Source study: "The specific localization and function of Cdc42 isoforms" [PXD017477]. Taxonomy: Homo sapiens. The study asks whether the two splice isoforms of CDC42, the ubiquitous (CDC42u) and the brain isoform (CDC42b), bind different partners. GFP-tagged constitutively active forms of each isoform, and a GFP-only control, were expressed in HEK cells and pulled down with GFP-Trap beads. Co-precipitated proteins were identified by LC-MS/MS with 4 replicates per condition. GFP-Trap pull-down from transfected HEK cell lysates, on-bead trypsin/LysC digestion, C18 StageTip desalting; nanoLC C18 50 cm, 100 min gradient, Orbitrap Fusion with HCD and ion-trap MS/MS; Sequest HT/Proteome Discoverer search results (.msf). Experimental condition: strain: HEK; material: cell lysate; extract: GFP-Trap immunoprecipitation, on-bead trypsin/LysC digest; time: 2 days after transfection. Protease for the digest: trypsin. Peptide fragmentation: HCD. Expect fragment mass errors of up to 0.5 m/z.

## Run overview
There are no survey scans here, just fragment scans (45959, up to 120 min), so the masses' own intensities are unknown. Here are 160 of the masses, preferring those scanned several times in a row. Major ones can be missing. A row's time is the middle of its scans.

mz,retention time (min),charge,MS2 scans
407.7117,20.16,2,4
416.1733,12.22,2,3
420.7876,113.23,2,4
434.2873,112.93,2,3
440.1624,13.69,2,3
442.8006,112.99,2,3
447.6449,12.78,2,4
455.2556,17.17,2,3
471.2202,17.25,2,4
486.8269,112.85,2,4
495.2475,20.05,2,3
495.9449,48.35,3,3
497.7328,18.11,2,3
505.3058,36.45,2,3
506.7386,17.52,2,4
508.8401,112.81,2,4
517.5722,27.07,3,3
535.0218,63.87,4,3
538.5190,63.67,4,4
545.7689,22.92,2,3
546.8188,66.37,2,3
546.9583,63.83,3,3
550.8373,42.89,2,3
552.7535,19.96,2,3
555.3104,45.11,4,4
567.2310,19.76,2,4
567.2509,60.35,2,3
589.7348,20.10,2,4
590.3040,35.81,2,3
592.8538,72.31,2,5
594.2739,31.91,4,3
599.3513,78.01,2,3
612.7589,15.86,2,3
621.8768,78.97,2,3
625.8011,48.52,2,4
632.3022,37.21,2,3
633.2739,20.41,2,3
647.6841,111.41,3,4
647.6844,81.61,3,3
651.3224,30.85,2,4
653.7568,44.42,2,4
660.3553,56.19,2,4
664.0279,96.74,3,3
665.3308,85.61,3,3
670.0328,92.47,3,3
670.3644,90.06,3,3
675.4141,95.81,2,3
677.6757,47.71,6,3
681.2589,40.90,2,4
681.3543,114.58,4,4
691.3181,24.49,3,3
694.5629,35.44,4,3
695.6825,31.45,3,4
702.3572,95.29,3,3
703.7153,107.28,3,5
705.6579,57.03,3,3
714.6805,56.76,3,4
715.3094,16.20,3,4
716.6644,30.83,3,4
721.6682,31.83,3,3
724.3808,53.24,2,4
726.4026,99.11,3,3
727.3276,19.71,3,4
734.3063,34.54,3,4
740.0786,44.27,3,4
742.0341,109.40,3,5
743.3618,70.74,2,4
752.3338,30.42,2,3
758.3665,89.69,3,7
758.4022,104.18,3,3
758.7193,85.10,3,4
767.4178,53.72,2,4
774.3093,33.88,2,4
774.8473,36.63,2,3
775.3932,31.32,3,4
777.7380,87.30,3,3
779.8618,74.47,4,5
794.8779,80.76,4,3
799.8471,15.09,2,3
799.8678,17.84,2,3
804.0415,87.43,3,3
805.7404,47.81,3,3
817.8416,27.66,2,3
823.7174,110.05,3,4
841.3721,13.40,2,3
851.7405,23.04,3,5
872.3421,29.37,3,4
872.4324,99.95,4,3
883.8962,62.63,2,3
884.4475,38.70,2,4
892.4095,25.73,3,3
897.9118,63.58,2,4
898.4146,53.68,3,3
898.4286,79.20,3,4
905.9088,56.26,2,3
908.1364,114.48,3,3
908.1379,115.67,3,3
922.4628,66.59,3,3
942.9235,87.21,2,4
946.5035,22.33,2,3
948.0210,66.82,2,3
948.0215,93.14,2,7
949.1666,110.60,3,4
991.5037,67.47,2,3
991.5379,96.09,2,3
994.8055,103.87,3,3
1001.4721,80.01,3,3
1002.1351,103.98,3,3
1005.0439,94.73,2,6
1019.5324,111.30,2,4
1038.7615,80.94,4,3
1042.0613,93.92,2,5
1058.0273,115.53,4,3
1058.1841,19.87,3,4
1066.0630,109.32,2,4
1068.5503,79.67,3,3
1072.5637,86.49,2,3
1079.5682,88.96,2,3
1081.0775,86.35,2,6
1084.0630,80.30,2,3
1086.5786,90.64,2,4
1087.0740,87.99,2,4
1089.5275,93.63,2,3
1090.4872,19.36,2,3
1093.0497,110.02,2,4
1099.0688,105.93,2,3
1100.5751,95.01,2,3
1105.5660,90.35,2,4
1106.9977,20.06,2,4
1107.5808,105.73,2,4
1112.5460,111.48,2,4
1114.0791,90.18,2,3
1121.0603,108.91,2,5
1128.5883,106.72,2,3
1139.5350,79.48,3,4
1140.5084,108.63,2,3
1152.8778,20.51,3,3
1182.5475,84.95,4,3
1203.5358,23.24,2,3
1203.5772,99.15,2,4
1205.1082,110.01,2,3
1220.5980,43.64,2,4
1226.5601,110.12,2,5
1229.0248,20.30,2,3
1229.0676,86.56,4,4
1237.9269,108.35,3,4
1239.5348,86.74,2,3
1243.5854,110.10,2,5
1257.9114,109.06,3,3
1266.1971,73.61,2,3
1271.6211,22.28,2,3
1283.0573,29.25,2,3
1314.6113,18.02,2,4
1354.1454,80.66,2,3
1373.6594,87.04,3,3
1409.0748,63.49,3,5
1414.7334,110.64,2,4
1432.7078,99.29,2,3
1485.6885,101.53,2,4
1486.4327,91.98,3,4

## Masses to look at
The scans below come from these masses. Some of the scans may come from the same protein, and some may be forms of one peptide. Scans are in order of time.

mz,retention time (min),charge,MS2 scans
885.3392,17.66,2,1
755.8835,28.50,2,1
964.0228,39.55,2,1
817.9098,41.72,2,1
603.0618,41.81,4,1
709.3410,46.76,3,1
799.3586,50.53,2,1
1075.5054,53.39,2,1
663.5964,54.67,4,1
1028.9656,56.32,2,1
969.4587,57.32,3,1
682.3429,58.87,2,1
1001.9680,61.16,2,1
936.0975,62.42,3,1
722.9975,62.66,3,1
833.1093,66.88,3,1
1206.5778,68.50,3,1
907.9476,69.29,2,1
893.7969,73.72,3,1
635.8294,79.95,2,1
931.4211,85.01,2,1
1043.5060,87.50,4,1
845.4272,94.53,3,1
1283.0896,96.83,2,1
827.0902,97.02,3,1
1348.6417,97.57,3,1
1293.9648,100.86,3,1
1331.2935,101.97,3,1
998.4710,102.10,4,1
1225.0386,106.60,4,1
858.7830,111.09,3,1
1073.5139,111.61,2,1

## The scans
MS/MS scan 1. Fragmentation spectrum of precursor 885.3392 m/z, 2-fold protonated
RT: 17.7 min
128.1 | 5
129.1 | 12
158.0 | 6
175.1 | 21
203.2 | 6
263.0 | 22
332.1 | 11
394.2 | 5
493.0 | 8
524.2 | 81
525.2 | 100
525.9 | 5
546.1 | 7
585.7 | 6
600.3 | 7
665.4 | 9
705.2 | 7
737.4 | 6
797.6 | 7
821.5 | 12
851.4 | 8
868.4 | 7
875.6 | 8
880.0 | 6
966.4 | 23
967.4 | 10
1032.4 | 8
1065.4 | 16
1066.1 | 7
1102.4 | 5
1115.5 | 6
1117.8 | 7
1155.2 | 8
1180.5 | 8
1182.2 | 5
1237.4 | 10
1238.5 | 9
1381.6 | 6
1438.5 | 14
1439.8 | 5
Peaks accounted for: y5 493.0, y7 +GD 665.4, y9 +DA 851.4, y10 +D 966.4, y11 +V 1065.4, y12 +D 1180.5, y13 +G 1237.4, y15 +GS 1381.6, y16 +G 1438.5, b2 +MA 203.2, b3 +E 332.1, b8 705.2, y1-NH3 158.0, y11-H2O(2+) 524.2, y1 or a2 175.1, y10 13C 967.4, y13 13C 1238.5
Peptide call: MAEGGSGDVDDAGDCSGAR (0.90)

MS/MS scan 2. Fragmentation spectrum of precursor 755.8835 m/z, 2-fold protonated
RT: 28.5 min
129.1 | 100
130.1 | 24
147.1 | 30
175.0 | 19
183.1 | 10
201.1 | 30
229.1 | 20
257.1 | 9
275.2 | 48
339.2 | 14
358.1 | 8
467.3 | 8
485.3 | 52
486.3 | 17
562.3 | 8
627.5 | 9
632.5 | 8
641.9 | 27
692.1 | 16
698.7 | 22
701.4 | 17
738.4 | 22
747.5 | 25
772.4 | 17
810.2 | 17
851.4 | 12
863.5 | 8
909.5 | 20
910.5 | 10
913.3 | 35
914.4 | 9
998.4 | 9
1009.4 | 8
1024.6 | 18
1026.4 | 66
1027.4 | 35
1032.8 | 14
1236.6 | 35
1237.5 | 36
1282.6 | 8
Peaks accounted for: y1 +K 147.1, y2 +K 275.2, y4 +PI 485.3, y6 +CI 701.4, y7 +A 772.4, y8 +H 909.5, y9 +D 1024.6, y11 +EE 1282.6, y11(2+) 641.9, y12(2+) +L 698.7, b2 +DL 229.1, b3 +E 358.1, b7 810.2, b8 +C 913.3, b9 +I 1026.4, b10(2+) +P 562.3, b11 +I 1236.6, y1-H2O 129.1, y4-H2O 467.3, b9-NH3 1009.4, a2 201.1, a9 998.4, y4 13C 486.3, y8 13C 910.5, b8 13C 914.4, b9 13C 1027.4
Peptide call: DLEEDHACIPIKK (0.90)

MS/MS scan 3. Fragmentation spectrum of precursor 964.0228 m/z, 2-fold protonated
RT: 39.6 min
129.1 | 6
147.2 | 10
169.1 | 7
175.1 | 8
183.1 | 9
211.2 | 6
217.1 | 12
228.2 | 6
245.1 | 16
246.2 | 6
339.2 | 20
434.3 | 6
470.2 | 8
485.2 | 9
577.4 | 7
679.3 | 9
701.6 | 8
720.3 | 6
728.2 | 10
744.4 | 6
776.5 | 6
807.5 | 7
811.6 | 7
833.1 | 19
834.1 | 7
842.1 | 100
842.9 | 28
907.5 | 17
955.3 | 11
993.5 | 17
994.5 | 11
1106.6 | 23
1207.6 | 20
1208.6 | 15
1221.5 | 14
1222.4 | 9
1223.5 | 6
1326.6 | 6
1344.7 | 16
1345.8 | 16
Peaks accounted for: y1 +K 147.2, y2 +V 246.2, y4 +ST 434.3, y7 +SAS 679.3, y8 +Q 807.5, y10 +SV 993.5, y11 +L 1106.6, y12 +T 1207.6, y13 +H 1344.7, y16(2+) +PIQ 842.1, y17(2+) +M 907.5, b2 +IM 245.1, b6 720.3, y1-H2O 129.1, y2-H2O 228.2, y13-H2O 1326.6, a2 217.1, y16-H2O(2+) or b16-NH3(2+) 833.1, parent-H2O(2+) 955.3, y10 13C 994.5, y12 13C 1208.6, y13 13C 1345.8
Peptide call: IMPIQHTLSVQSASSTVK (0.99)

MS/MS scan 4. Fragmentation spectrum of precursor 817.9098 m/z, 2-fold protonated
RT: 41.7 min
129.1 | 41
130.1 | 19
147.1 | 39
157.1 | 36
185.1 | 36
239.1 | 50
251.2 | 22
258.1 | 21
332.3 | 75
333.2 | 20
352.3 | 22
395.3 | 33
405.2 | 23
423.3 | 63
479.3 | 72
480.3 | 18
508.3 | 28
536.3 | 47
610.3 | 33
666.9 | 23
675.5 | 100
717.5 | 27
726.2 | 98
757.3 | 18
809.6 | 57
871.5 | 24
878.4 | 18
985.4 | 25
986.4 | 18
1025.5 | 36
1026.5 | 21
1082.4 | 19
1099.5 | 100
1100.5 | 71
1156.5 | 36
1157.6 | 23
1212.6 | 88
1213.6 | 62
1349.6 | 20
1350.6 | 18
Peaks accounted for: y1 +K 147.1, y3 +GQ 332.3, y4 +F 479.3, y5 +M 610.3, y6 +F 757.3, y7 +N 871.5, y8 +N 985.4, y9 +N 1099.5, y10 +L 1212.6, y11 +H 1349.6, y11(2+) 675.5, y12(2+) +T 726.2, b2 +AI 185.1, b4 +TH 423.3, b5 +L 536.3, b8 +NNN 878.4, b9 +F 1025.5, b10 +M 1156.5, y1-H2O 129.1, y9-NH3 1082.4, b4-H2O 405.2, a2 157.1, a4 395.3, a5 508.3, a3 or y2-NH3 258.1, y4 13C 480.3, y8 13C 986.4, b9 13C 1026.5, y9 13C 1100.5, b10 13C 1157.6, y10 13C 1213.6, y11 13C 1350.6
Peptide call: AITHLNNNFMFGQK (0.99)

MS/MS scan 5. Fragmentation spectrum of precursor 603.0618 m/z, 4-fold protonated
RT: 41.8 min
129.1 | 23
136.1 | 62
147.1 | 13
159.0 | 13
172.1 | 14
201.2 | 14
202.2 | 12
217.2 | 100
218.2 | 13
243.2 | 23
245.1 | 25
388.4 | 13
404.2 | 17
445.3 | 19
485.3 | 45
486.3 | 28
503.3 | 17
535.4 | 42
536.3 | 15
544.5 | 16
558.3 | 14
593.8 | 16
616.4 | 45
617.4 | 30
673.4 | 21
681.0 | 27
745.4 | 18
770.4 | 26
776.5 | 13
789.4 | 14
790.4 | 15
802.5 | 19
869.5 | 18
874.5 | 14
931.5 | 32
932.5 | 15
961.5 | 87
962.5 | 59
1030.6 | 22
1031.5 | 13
Peaks accounted for: y1 +K 147.1, y3 +KL 388.4, y4 +G 445.3, y5 +I 558.3, y6 +D 673.4, y7 +E 802.5, y8 +E 931.5, y9 +V 1030.6, b10(2+) 544.5, y2-NH3 243.2, b7-NH3 770.4, b12-H2O(2+) 681.0, y1-H2O or b2(2+) 129.1, b10-H2O(2+) or y14-H2O(3+) 535.4, immonium Y 136.1, y8 13C 932.5, y9 13C 1031.5
Peptide call: QQGRYPGVSNYQVEEDIGKLK isolated at M+1 (0.90)

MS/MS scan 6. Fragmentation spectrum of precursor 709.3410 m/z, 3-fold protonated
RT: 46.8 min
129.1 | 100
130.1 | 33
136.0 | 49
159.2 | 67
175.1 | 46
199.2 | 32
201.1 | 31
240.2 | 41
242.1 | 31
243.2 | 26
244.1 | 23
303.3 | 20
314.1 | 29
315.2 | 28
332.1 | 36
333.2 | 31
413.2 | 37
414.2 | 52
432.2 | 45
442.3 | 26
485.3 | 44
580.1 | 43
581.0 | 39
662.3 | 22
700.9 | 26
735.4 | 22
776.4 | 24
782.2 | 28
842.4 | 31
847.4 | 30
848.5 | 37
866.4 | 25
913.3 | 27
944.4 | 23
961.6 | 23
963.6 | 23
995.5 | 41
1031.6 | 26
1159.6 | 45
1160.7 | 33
Peaks accounted for: y1 +R 175.1, y2 +K 303.3, y3 +E 432.2, y5 +MV 662.3, y7 +CT 866.4, y8 +E 995.5, y14(2+) 842.4, b4 442.3, b9 1031.6, b15(2+) 847.4
Peptide call: KDVVLMDDDVECTMVEKR isolated at M+1 (0.90)

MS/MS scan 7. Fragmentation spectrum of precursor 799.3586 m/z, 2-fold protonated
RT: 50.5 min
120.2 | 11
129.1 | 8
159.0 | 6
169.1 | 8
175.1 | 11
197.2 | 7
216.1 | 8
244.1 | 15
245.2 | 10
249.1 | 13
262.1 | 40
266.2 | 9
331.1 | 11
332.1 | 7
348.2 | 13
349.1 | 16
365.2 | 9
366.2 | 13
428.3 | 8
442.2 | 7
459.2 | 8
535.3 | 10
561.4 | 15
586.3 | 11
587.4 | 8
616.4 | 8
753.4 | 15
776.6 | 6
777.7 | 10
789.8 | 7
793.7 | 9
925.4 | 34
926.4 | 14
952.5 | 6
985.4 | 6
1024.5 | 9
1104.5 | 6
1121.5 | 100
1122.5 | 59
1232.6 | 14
Peaks accounted for: y1 +R 175.1, y4 +FNV 535.3, y6 +CD 753.4, y8 +GD 925.4, y9 +V 1024.5, y10 +P 1121.5, y10(2+) 561.4, b2 +FN 262.1, b3 +S 349.1, y10-NH3 1104.5, y11-NH3 1232.6, y11-H2O(2+) 616.4, b2-H2O 244.1, b3-H2O 331.1, b4-H2O 459.2, y8 13C 926.4, y10 13C 1122.5
Peptide call: FNSQPVGDCDFNVR (0.90)

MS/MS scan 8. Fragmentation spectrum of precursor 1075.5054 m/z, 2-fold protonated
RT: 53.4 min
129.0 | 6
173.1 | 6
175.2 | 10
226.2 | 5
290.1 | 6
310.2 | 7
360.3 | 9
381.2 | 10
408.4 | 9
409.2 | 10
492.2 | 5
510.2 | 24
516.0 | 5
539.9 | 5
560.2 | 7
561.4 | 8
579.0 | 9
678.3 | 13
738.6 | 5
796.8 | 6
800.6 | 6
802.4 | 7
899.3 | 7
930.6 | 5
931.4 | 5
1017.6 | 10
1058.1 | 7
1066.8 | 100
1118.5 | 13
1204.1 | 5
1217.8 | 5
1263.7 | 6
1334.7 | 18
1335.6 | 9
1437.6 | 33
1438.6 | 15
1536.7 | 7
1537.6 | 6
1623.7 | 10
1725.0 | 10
Peaks accounted for: y1 +R 175.2, y3 +GQ 360.3, y5 +AE 560.2, y7 +EL 802.4, y8 +Q 930.6, y9 +S 1017.6, y10 +T 1118.5, y12 +SE 1334.7, y13 +C 1437.6, y14 +V 1536.7, y15 +S 1623.7, y16 +T 1725.0, b2 +QP 226.2, b3-NH3 310.2, b4-H2O 408.4, b4-NH3 409.2, b5-NH3 510.2, parent-H2O(2+) 1066.8, y12 13C 1335.6, y13 13C 1438.6, y14 13C 1537.6
Peptide call: QPTVTSVCSETSQELAEGQR (0.90)

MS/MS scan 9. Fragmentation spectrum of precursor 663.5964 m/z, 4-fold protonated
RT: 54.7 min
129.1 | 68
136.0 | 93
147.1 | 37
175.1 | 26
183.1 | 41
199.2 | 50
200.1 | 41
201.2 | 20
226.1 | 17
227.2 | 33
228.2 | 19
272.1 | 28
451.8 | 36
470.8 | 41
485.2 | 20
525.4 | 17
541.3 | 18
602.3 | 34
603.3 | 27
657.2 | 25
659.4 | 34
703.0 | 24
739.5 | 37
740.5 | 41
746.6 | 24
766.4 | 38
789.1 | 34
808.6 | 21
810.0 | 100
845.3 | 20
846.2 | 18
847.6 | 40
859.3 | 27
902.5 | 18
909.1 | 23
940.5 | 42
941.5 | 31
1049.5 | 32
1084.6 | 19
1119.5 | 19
Peaks accounted for: y1 +K 147.1, y8 940.5, y8(2+) 470.8, y12(2+) 739.5, y13(2+) +V 789.1, y14(2+) +L 845.3, y1-H2O 129.1, b15-H2O(2+) 847.6, y8 13C 941.5
Peptide call: QVSTENDSTLVHRFPLLVAHMEK (0.90)

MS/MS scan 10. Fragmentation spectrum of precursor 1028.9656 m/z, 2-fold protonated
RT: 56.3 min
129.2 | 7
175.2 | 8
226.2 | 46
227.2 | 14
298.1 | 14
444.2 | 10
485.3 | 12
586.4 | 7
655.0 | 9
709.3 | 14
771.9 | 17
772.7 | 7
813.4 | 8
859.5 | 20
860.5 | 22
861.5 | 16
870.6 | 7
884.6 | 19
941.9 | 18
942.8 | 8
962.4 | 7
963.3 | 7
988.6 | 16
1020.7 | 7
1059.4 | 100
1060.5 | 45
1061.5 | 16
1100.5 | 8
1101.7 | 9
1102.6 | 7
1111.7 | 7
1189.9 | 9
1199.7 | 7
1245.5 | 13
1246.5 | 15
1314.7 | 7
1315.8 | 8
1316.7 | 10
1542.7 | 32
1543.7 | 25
Peaks accounted for: y1 +R 175.2, y4 +TPA 444.2, y10 962.4, y11 +P 1059.4, y12 +W 1245.5, y13 +A 1316.7, y15 +PE 1542.7, y15(2+) 771.9, y17(2+) +PQ 884.6, parent-NH3(2+) 1020.7, y11 13C 1060.5, y15 13C 1543.7
Peptide call: GTMPQPEAWPGASCAETPAR (0.90)

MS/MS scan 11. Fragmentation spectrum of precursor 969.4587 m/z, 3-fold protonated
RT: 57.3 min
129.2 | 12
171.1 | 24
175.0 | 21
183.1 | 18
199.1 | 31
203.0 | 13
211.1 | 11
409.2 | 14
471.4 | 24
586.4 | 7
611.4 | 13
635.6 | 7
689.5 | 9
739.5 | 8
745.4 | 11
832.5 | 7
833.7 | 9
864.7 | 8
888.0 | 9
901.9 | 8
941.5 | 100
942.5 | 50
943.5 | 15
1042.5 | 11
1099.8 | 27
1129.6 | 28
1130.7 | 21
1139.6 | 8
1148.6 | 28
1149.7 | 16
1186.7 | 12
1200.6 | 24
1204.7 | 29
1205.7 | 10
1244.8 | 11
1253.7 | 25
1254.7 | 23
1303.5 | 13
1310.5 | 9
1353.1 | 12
Peaks accounted for: y1 +R 175.0, y6 745.4, y8 +PV 941.5, y8(2+) 471.4, y9 +T 1042.5, y10 +S 1129.6, y11 +A 1200.6, y17(2+) 888.0, y21(2+) 1148.6, y23(2+) +PI 1253.7, y25(2+) +PT 1353.1, b2 +MA 203.0, b6 611.4, y21-H2O(2+) 1139.6, y23-H3PO4(2+) 1204.7, y20(2+) or y21-H3PO4(2+) 1099.8, y8 13C 942.5, y10 13C 1130.7
Peptide call: MAPTPIPTRS[Phospho]PSDSSTASTPVAEQIER (0.65); MAPTPIPTRSPSDS[Phospho]STASTPVAEQIER (0.10); MAPTPIPTRSPS[Phospho]DSSTASTPVAEQIER (0.10); MAPTPIPT[Phospho]RSPSDSSTASTPVAEQIER (0.05)
The site of the modification is ambiguous.

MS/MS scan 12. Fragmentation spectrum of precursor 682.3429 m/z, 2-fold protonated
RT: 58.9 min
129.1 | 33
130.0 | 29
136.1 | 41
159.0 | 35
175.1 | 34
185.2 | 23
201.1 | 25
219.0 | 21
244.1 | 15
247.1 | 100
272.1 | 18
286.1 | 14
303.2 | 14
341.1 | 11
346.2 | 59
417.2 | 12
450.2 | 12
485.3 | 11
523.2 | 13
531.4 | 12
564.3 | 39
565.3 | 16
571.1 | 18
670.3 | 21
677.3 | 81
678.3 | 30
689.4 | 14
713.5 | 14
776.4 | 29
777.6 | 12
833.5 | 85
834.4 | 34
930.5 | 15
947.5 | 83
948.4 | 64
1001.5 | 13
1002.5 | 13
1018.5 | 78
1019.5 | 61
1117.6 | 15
Peaks accounted for: y1 +R 175.1, y2 +Q 303.2, y3 +F 450.2, y4 +N 564.3, y5 +I 677.3, y6 +V 776.4, y7 +G 833.5, y8 +N 947.5, y9 +A 1018.5, y10 +V 1117.6, b2 +MD 247.1, b3 +V 346.2, b4 +A 417.2, y2-NH3 286.1, y8-NH3 930.5, y9-NH3 1001.5, b6-NH3 571.1, b7-NH3 670.3, a2 219.0, y4 13C 565.3, y5 13C 678.3, y6 13C 777.6, y7 13C 834.4, y8 13C 948.4, y9 13C 1019.5
Peptide call: MDVANGVINFQR (0.99)

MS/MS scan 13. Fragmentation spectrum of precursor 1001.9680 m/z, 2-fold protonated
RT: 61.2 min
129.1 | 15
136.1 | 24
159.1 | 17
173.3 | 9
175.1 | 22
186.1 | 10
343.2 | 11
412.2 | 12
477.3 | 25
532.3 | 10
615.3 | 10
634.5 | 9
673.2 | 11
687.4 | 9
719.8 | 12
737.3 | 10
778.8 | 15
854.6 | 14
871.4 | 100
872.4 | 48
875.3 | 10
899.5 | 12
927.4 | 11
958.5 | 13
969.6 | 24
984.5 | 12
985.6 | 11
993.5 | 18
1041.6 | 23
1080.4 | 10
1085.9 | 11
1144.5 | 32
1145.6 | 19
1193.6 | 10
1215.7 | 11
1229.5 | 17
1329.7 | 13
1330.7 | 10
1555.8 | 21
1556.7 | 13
Peaks accounted for: y1 +R 175.1, y4 +STN 477.3, y6 +PI 687.4, y8 +PS 871.4, y9 +L 984.5, y10 +G 1041.6, y11 +C 1144.5, y12 +A 1215.7, y13 +N 1329.7, y15 +PE 1555.8, b12 1229.5, b3-H2O 343.2, y8 13C 872.4, y11 13C 1145.6, y13 13C 1330.7, y15 13C 1556.7
Peptide call: WSSSPENACGLPSPISTNR (0.90)

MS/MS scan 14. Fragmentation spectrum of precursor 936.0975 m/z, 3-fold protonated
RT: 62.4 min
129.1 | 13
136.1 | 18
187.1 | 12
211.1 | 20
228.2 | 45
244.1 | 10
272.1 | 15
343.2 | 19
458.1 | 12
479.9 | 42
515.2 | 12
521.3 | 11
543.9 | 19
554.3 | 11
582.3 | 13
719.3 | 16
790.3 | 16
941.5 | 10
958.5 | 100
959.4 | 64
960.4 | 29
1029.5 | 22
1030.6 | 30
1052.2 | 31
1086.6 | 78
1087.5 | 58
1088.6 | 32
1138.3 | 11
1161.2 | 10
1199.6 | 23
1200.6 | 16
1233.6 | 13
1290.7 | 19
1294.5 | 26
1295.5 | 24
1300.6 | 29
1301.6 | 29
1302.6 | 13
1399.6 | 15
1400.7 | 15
Peaks accounted for: y5 582.3, y6 +H 719.3, y7 +A 790.3, y9 +PA 958.5, y9(2+) 479.9, y10 +A 1029.5, y11 +G 1086.6, y12 +I 1199.6, y13 +T 1300.6, y14 +V 1399.6, b2 +VQ 228.2, b3 +D 343.2, b4 +D 458.1, b5 +G 515.2, b12 1294.5, y1-H2O 129.1, y9-NH3 941.5, b2-NH3 211.1, immonium Y 136.1, y9 13C 959.4, y11 13C 1087.5, y12 13C 1200.6, b12 13C 1295.5, y13 13C 1301.6, y14 13C 1400.7
Peptide call: VQDDGGSDQNYDIVTIGAPAAHCQGFK (0.90)

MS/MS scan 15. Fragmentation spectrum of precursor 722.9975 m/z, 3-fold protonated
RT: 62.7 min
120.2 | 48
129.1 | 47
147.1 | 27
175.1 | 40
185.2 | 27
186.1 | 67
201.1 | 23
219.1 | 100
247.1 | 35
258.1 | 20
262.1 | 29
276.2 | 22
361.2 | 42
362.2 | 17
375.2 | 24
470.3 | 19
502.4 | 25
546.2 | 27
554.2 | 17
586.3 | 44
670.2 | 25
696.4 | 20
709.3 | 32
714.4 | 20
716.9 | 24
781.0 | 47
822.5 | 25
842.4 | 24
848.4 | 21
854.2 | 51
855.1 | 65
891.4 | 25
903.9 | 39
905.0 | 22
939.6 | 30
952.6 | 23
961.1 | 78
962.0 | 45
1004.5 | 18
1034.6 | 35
Peaks accounted for: y1 +K 147.1, y2 +E 276.2, y3 +V 375.2, y5 +GN 546.2, y6 +Y 709.3, y7 +L 822.5, y10(2+) +VFC 586.3, y12(2+) +FN 716.9, b2 +M[+15.9949]N 262.1, y1-H2O 129.1, y2-H2O 258.1, immonium F 120.2
Peptide call: M[+15.9949]NCDRVFNVFCLYGNVEK (0.90)

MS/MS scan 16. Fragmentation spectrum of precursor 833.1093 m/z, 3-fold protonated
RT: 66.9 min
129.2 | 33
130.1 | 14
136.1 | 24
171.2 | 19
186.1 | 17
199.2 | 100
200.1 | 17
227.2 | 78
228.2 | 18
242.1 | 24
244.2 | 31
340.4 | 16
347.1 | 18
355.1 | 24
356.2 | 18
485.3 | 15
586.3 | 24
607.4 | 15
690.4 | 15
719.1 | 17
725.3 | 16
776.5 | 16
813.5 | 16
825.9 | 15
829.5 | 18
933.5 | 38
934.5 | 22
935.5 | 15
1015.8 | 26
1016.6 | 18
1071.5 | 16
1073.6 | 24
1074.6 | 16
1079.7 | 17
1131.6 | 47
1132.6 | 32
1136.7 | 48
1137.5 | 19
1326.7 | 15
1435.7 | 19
Peaks accounted for: y2 +PK 244.2, y3 +C 347.1, y5 +FL 607.4, y8 +PTQ 933.5, y10 +PT 1131.6, y19(2+) 1015.8, y20(2+) +Q 1079.7, b2 +LI 227.2, b8 813.5, y1-H2O 129.2, a2 199.2, y8 13C 934.5, y10 13C 1132.6
Peptide call: LIIQSSNGHITTTPTPTQFLCPK (0.90)

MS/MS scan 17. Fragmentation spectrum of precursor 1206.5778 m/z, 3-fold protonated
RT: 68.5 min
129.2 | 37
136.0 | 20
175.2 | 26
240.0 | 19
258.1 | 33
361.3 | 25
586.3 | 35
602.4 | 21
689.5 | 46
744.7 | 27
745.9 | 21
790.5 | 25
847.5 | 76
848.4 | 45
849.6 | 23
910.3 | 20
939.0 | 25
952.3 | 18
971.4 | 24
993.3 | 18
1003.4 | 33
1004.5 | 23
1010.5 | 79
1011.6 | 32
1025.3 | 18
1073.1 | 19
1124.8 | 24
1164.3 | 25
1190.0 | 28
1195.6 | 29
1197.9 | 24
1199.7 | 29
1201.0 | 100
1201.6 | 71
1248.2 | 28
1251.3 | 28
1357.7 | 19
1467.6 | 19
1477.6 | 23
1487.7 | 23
Peaks accounted for: y1 +R 175.2, y3 +SV 361.3, y5 +IQ 602.4, y6 +S 689.5, y7 +T 790.5, y8 +G 847.5, y9 +Y 1010.5, y22(2+) 1251.3, b2 +EQ 258.1, b15(2+) 910.3, b16(2+) +G 939.0, b17(2+) +Q 1003.4, b21(2+) 1248.2, b2-H2O 240.0, b19-H2O(2+) 1124.8, parent-H2O(3+) 1201.0, immonium Y 136.0, y8 13C 848.4, y9 13C 1011.6
Peptide call: EQMEKDIQDNKFIEAGQFNDNLYGTSIQSVR (0.90)

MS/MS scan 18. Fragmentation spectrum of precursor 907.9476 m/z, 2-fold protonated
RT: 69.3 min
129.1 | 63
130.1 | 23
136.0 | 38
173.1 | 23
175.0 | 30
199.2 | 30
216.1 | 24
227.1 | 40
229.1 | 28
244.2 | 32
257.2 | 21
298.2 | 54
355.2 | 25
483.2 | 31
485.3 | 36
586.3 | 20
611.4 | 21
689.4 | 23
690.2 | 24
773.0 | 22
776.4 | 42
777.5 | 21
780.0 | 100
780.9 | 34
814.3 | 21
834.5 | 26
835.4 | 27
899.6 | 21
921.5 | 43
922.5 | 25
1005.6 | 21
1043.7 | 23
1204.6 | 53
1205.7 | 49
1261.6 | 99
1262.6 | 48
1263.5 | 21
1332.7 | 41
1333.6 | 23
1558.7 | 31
Peaks accounted for: y1 +R 175.0, y8 834.5, y9 +S 921.5, y11 +PW 1204.6, y12 +G 1261.6, y13 +A 1332.7, y15 +PE 1558.7, y15(2+) 780.0, b2 +AG 129.1, b3 +Q 257.2, b5 +PE 483.2, b7 +AG 611.4, y2-H2O 244.2, b8-H2O 690.2, a3 229.1, y9 13C 922.5, y11 13C 1205.7, y12 13C 1262.6, y13 13C 1333.6
Peptide call: AGQPEAGPWSCSGVILSR (0.90)

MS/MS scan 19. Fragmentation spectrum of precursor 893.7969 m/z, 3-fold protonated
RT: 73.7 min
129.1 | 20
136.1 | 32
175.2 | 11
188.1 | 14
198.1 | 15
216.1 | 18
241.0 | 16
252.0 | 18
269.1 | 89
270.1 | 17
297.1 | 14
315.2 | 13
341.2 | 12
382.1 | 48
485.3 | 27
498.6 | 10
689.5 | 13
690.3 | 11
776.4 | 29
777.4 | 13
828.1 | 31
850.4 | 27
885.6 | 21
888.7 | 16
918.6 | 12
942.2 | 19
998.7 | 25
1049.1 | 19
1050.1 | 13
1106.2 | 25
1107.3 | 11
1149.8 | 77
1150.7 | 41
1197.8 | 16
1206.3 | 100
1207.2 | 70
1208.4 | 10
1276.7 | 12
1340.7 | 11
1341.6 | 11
Peaks accounted for: y1 +R 175.2, y15(2+) 828.1, y16(2+) +D 885.6, y17(2+) +L 942.2, y18(2+) +L 998.7, y19(2+) +T 1049.1, y20(2+) +N 1106.2, y21(2+) +S 1149.8, y22(2+) +L 1206.3, y23(3+) +H 850.4, b2 +MH 269.1, b3 +L 382.1, a2 241.0
Peptide call: MHLSNTLLDGEMIIDRVNGQAVPR (0.90)

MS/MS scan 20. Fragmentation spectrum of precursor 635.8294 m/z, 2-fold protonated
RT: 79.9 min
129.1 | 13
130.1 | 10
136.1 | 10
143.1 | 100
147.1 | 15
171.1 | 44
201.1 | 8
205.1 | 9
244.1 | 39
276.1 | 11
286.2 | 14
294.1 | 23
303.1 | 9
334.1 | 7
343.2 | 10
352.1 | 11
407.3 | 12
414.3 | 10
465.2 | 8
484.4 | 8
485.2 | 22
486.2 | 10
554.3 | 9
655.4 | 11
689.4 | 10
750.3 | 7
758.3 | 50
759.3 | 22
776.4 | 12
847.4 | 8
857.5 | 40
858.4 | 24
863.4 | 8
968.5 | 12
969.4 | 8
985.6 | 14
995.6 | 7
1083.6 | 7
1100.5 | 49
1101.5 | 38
Peaks accounted for: y1 +K 147.1, y2 +F 294.1, y3 +L 407.3, y4 +F 554.3, y5 +T 655.4, y6 +C 758.3, y7 +V 857.5, y8 +Q 985.6, y9 +D 1100.5, b2 +AV 171.1, b3 +D 286.2, b4 +Q 414.3, y1-H2O 129.1, y2-H2O 276.1, y8-NH3 968.5, y8-H2O(2+) 484.4, y9-NH3 1083.6, b8-NH3 847.4, a2 143.1, a5 485.2, y6 13C 759.3, y7 13C 858.4, y8-NH3 13C 969.4, y9 13C 1101.5
Peptide call: AVDQVCTFLFK (0.90)

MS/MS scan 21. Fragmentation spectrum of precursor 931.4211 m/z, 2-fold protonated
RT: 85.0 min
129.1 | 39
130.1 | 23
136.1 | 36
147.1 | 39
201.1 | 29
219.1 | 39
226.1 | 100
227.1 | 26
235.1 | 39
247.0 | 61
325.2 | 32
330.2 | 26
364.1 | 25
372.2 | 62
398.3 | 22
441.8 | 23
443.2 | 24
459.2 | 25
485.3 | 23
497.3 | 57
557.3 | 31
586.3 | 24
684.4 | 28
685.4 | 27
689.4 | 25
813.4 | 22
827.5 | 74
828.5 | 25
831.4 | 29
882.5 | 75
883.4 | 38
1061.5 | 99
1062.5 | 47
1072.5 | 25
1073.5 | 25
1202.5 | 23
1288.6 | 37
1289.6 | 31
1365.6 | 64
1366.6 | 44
Peaks accounted for: y1 +K 147.1, y6 684.4, y7 +F 831.4, y9 +EL 1073.5, y10 +E 1202.5, y11 +Y 1365.6, b4 398.3, b5 +V 497.3, y1-H2O 129.1, y2-H2O 226.1, y3-NH3 330.2, y7-H2O 813.4, immonium Y 136.1, y11 13C 1366.6
Peptide call: GDPQVYEELFSYSCPK (0.90)

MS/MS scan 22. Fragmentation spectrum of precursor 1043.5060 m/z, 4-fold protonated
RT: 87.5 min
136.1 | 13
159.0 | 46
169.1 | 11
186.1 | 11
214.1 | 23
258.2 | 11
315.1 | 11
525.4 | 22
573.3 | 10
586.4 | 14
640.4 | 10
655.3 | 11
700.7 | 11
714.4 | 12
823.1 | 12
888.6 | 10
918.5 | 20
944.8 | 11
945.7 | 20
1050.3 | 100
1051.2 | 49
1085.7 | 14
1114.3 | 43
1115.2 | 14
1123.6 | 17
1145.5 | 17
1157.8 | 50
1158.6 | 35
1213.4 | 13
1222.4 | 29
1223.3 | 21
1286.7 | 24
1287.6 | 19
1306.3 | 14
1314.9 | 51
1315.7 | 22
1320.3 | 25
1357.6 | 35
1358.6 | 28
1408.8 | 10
Peaks accounted for: y4 525.4, y5 +D 640.4, y7 +FM 918.5, y9 +QV 1145.5, y9(2+) 573.3, y15(2+) 888.6, y18(2+) +PIL 1050.3, y18(3+) 700.7, y20(2+) +GA 1114.3, y21(2+) +S 1157.8, y22(2+) +E 1222.4, y24(2+) +GQ 1314.9, y35(3+) 1320.3, b2 +VN 214.1, b10 1123.6, b12 +YA 1357.6, y2-NH3 258.2, y22-H2O(2+) 1213.4, a2 186.1, y19(2+) or b20(2+) 1085.7, immonium Y 136.1, immonium W 159.0, b12 13C 1358.6
Peptide call: VNPSQTHNNMYAWGQESGAPILTDDVSLQVFMDHLKK (0.99)

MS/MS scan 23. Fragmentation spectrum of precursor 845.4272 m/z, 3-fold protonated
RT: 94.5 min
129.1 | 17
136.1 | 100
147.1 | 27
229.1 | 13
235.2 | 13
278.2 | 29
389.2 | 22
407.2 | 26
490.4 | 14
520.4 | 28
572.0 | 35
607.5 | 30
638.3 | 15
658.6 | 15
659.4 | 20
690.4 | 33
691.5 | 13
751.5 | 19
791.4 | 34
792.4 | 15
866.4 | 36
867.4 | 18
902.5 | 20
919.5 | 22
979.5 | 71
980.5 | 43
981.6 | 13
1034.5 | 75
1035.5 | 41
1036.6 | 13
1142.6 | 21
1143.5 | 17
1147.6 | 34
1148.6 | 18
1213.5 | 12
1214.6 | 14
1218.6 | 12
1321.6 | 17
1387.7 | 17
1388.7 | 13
Peaks accounted for: y1 +K 147.1, y2 +M 278.2, y3 +E 407.2, y4 +L 520.4, y6 +GL 690.4, y7 +T 791.4, y8 +Q 919.5, y9 +D 1034.5, y10 +L 1147.6, y11 +A 1218.6, y12 +C 1321.6, b7 638.3, b8 +I 751.5, b9 +D 866.4, b10 +I 979.5, b10(2+) 490.4, b11 +Y 1142.6, b11(2+) 572.0, b12 +A 1213.5, b12(2+) 607.5, b14 +CA 1387.7, y1-H2O 129.1, y3-H2O 389.2, y8-NH3 902.5, immonium Y 136.1, y6 13C 691.5, y7 13C 792.4, b9 13C 867.4, b10 13C 980.5, y9 13C 1035.5, b11 13C 1143.5, y10 13C 1148.6, b14 13C 1388.7
Peptide call: AATTGHVIDIYACALDQTGLLEMK (0.90)

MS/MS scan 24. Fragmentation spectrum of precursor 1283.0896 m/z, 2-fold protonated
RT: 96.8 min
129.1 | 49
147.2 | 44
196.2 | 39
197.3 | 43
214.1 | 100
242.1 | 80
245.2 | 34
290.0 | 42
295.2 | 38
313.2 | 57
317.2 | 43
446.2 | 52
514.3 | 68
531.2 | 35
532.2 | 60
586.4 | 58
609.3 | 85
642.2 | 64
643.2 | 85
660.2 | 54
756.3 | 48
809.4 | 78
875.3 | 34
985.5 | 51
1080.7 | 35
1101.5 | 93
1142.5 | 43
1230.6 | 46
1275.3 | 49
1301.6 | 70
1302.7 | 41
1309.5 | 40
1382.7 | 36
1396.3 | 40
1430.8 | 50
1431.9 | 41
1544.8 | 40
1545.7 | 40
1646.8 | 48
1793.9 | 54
Peaks accounted for: y1 +K 147.2, y3 +AV 317.2, y4 +E 446.2, y5 +Y 609.3, y7 +SL 809.4, y9 +EY 1101.5, y10 +E 1230.6, y11 +A 1301.6, y12 +E 1430.8, y13 +N 1544.8, b2 +QI 242.1, b3 +A 313.2, b5 +CD 531.2, b6 +E 660.2, y1-H2O 129.1, b3-H2O 295.2, b5-NH3 514.3, b6-H2O 642.2, b6-NH3 643.2, b7-NH3 756.3, a2 214.1, y11 13C 1302.7, y12 13C 1431.9, y13 13C 1545.7
Peptide call: QIACDELFTNEAEEYSLYEAVK (0.90)

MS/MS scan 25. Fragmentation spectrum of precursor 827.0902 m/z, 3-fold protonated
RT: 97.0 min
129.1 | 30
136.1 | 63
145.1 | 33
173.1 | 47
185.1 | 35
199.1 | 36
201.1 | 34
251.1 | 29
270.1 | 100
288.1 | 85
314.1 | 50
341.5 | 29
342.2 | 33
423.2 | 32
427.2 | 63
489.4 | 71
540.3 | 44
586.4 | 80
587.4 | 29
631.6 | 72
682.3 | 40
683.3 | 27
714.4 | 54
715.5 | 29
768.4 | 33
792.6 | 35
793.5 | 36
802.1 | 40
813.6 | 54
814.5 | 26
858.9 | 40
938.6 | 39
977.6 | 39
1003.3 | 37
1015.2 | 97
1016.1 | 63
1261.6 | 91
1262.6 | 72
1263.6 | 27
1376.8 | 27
Peaks accounted for: y6 793.5, y10 1261.6, y10(2+) 631.6, y11 +D 1376.8, y13(2+) +IL 802.1, y14(2+) +L 858.9, y17(2+) +PCL 1015.2, b2 +AT 173.1, b3 +D 288.1, y1-H2O 129.1, b3-H2O 270.1, a2 145.1, immonium Y 136.1, y10 13C 1262.6
Peptide call: ATDYPCLLILDPQNEFETLRK (0.90)

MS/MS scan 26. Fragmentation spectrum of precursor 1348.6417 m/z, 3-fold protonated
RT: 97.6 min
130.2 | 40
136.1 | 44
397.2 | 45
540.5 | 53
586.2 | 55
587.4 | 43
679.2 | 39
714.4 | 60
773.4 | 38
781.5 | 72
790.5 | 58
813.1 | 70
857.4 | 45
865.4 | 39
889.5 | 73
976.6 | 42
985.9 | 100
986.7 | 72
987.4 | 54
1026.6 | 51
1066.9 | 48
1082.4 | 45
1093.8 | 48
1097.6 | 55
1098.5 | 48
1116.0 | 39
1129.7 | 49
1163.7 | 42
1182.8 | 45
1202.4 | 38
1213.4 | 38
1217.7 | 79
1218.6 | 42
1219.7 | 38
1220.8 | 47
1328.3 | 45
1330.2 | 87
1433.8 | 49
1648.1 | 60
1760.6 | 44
Peaks accounted for: y3 +HLK 397.2, y6 +FMD 790.5, y7 +V 889.5, y10 +SLQ 1217.7, y14 1648.1, y20(2+) 1093.8, b12(2+) 679.2, immonium Y 136.1, y10 13C 1218.6
Peptide call: VNPSQTHNNMYAWGQESGAPILTDDVSLQVFMDHLK isolated at M+1 (0.85)

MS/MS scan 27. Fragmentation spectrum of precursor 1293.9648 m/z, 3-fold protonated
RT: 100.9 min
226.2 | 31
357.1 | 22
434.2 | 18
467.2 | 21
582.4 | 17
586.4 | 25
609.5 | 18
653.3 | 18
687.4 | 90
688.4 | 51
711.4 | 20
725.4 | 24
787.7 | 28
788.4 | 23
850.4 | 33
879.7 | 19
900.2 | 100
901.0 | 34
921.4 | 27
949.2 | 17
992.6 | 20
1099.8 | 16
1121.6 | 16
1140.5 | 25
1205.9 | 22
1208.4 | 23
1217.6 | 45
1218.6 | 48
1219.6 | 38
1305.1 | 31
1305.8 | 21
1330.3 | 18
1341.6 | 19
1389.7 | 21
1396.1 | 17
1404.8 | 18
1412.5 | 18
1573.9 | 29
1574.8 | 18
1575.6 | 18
Peaks accounted for: y6 687.4, y7 +Y 850.4, y8 +A 921.4, y9 +A 992.6, y12 +PGA 1217.6, y12(2+) 609.5, y13(2+) +S 653.3, y16 +PTA 1573.9, y16(2+) 787.7, y19(2+) +PGA 900.2, b11 1140.5, y6 13C 688.4, y16 13C 1574.8
Peptide call: TSQFGVGSFQTPSSFSSM[Oxidation]SLPGAPTASPGAAAYPSLTNR isolated at M+2 (0.90)

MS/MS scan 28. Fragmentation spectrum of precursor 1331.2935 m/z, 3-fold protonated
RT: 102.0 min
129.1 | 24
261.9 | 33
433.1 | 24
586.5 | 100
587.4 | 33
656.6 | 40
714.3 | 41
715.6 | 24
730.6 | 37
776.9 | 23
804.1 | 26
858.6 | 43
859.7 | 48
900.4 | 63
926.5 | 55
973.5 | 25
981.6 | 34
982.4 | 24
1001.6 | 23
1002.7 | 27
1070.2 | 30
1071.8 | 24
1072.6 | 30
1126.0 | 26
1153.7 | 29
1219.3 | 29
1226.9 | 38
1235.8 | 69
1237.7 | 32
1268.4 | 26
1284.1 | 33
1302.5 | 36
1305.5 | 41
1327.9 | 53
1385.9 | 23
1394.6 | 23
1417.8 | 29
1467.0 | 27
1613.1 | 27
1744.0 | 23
Peaks accounted for: y2 +SR 261.9, y6 730.6, y8 +GI 900.4, y9 +T 1001.6, y10 +A 1072.6, y11 +Y 1235.8, b7 926.5, b11(2+) 656.6, b14(2+) +FQE 858.6, b16(2+) +FV 981.6, b19(2+) +ESQ 1153.7, b22(2+) +STD 1305.5, b29(3+) 1126.0, a1 129.1
Peptide call: RFHNQQDAENAFQEFVESQSTDFYATGINQLISR isolated at M+1 (0.85)

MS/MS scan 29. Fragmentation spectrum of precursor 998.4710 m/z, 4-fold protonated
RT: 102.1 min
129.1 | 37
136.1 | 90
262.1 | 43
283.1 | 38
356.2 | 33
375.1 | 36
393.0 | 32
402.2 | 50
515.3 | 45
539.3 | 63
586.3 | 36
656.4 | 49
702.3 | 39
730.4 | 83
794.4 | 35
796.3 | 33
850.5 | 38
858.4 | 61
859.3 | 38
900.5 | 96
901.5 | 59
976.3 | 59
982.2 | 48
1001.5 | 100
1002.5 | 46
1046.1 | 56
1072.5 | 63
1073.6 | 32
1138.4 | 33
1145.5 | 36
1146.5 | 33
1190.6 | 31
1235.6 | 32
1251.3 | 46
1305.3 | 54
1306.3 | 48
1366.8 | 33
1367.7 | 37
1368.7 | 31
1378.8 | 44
Peaks accounted for: y2 +SR 262.1, y3 +I 375.1, y6 +NQL 730.4, y8 +GI 900.5, y9 +T 1001.5, y10 +A 1072.5, y11 +Y 1235.6, y20(2+) 1138.4, b11(2+) 656.4, b14(2+) +FQE 858.4, b17(2+) +FVE 1046.1, b22(2+) 1305.3, b23(2+) +F 1378.8, a1 129.1, immonium Y 136.1, y8 13C 901.5, y9 13C 1002.5, y10 13C 1073.6
Peptide call: RFHNQQDAENAFQEFVESQSTDFYATGINQLISR (0.90)

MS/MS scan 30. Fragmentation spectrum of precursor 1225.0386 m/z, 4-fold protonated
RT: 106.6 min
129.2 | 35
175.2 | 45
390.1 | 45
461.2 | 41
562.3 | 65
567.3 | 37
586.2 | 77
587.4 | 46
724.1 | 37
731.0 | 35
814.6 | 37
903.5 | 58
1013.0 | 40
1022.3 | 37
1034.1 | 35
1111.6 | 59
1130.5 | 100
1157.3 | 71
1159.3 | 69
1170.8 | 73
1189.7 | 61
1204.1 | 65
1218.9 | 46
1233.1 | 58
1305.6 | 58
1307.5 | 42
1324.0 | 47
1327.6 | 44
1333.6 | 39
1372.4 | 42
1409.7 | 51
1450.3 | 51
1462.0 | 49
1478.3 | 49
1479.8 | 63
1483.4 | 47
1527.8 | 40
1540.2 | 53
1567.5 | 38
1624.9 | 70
Peaks accounted for: no assignments
Peptide call: not identified

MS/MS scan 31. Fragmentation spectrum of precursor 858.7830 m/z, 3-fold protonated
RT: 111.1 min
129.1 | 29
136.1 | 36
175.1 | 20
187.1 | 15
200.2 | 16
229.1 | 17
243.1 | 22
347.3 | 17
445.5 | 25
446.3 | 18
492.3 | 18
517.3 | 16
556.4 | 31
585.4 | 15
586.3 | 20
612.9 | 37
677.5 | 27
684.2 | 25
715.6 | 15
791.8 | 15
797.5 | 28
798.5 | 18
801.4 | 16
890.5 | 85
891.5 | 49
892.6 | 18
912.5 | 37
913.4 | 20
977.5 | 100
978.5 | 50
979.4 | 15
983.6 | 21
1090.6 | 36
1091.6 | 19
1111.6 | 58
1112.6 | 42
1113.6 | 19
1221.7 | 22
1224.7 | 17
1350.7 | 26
Peaks accounted for: y1 +R 175.1, y3 +AT 347.3, y4 +V 446.3, y5 +A 517.3, y8 +PFE 890.5, y9 +S 977.5, y10 +L 1090.6, y11 +M 1221.7, y12 +E 1350.7, b3(2+) +REL 200.2, b5 +AD 585.4, b7 +VL 797.5, b8 +D 912.5, b9 +A 983.6, b9(2+) 492.3, b10 +Q 1111.6, b10(2+) 556.4, b11 +I 1224.7, b11(2+) 612.9, b12(2+) +E 677.5, a1 129.1, b7 13C 798.5, b8 13C 913.4, y9 13C 978.5, y10 13C 1091.6, b10 13C 1112.6
Peptide call: RELADVLDAQIEMLSPFEAVATR (0.99)

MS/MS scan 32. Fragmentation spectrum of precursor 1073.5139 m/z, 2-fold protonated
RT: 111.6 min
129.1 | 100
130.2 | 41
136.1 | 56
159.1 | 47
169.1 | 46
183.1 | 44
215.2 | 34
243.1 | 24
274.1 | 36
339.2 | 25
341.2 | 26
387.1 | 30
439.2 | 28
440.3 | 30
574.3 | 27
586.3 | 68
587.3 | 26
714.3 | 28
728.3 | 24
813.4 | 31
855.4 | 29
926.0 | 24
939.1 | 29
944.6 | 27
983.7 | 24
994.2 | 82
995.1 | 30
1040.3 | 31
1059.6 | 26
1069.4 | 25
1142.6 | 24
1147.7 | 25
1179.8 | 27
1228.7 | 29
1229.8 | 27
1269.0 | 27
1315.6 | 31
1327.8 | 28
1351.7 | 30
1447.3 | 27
Peaks accounted for: y3 +YTR 439.2, y9 983.7, y10 +G 1040.3, y12 +ST 1228.7, y13 +S 1315.6, b3 +GCL 274.1, b4 +L 387.1, b8-H2O 813.4, immonium Y 136.1, y12 13C 1229.8
Peptide call: GCLLIAEMSSTGSLATGDYTR (0.90)

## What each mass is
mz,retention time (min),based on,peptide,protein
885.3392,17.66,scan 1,MAEGGSGDVDDAGDCSGAR,ARMCX3
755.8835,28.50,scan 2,DLEEDHACIPIKK,EEF2
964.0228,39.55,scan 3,IMPIQHTLSVQSASSTVK,MAP7D3
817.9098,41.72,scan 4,AITHLNNNFMFGQK,HNRNPL
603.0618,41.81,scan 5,QQGRYPGVSNYQVEEDIGKLK isolated at M+1,NAE1
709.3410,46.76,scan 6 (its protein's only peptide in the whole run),KDVVLMDDDVECTMVEKR isolated at M+1,PRKCQ (rests on one peptide)
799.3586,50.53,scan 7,FNSQPVGDCDFNVR,RNGTT
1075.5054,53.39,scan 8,QPTVTSVCSETSQELAEGQR,PDLIM5
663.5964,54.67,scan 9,QVSTENDSTLVHRFPLLVAHMEK,MYCBP2
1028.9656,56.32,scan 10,GTMPQPEAWPGASCAETPAR,OTULIN
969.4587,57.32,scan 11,MAPTPIPTRS[Phospho]PSDSSTASTPVAEQIER (site uncertain),DBN1
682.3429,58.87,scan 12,MDVANGVINFQR,PUS3
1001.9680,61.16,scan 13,WSSSPENACGLPSPISTNR,MAP7D3
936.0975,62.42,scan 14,VQDDGGSDQNYDIVTIGAPAAHCQGFK,INPP4A
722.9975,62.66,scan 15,M[+15.9949]NCDRVFNVFCLYGNVEK,HNRNPL
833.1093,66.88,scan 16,LIIQSSNGHITTTPTPTQFLCPK,JUN
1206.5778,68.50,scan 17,EQMEKDIQDNKFIEAGQFNDNLYGTSIQSVR,DLG3
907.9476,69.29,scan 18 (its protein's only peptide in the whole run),AGQPEAGPWSCSGVILSR,TYSND1 (rests on one peptide)
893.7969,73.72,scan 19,MHLSNTLLDGEMIIDRVNGQAVPR,RNGTT
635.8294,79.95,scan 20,AVDQVCTFLFK,RNF113A
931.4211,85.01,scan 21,GDPQVYEELFSYSCPK,EIF3L
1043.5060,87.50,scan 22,VNPSQTHNNMYAWGQESGAPILTDDVSLQVFMDHLKK,SEC23A
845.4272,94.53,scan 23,AATTGHVIDIYACALDQTGLLEMK,SEC23A
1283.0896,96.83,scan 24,QIACDELFTNEAEEYSLYEAVK,OTULIN
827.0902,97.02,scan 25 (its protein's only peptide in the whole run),ATDYPCLLILDPQNEFETLRK,TBC1D13 (rests on one peptide)
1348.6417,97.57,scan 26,VNPSQTHNNMYAWGQESGAPILTDDVSLQVFMDHLK isolated at M+1,SEC23A
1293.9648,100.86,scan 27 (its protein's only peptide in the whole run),TSQFGVGSFQTPSSFSSM[Oxidation]SLPGAPTASPGAAAYPSLTNR isolated at M+2,ARNT (rests on one peptide)
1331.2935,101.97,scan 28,RFHNQQDAENAFQEFVESQSTDFYATGINQLISR isolated at M+1,SETMAR
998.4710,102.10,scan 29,RFHNQQDAENAFQEFVESQSTDFYATGINQLISR,SETMAR
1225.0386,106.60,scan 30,unknown,-
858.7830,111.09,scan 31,RELADVLDAQIEMLSPFEAVATR,HAUS8
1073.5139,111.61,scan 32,GCLLIAEMSSTGSLATGDYTR,UMPS

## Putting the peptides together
- Scans 3 and 13: 2 peptides of MAP7 domain-containing protein 3 (MAP7D3, Q8IWC1). These scans cover residues 497-515 and 542-559 of its 876 residues.
- Scans 4 and 15: 2 peptides of Heterogeneous nuclear ribonucleoprotein L (HNRNPL, P14866). These scans cover residues 394-411 and 435-448 of its 589 residues.
- Scans 7 and 19: 2 peptides of mRNA-capping enzyme (RNGTT, O60942). These scans cover residues 335-358 and 367-380 of its 597 residues.
- Scans 10 and 24: 2 peptides of Ubiquitin thioesterase otulin (OTULIN, Q96BN8). These scans cover residues 4-23 and 212-233 of its 352 residues.
- Scans 22, 23 and 26: 3 peptides of Protein transport protein Sec23A (SEC23A, Q15436). These scans cover residues 338-361 and 722-758 of its 765 residues.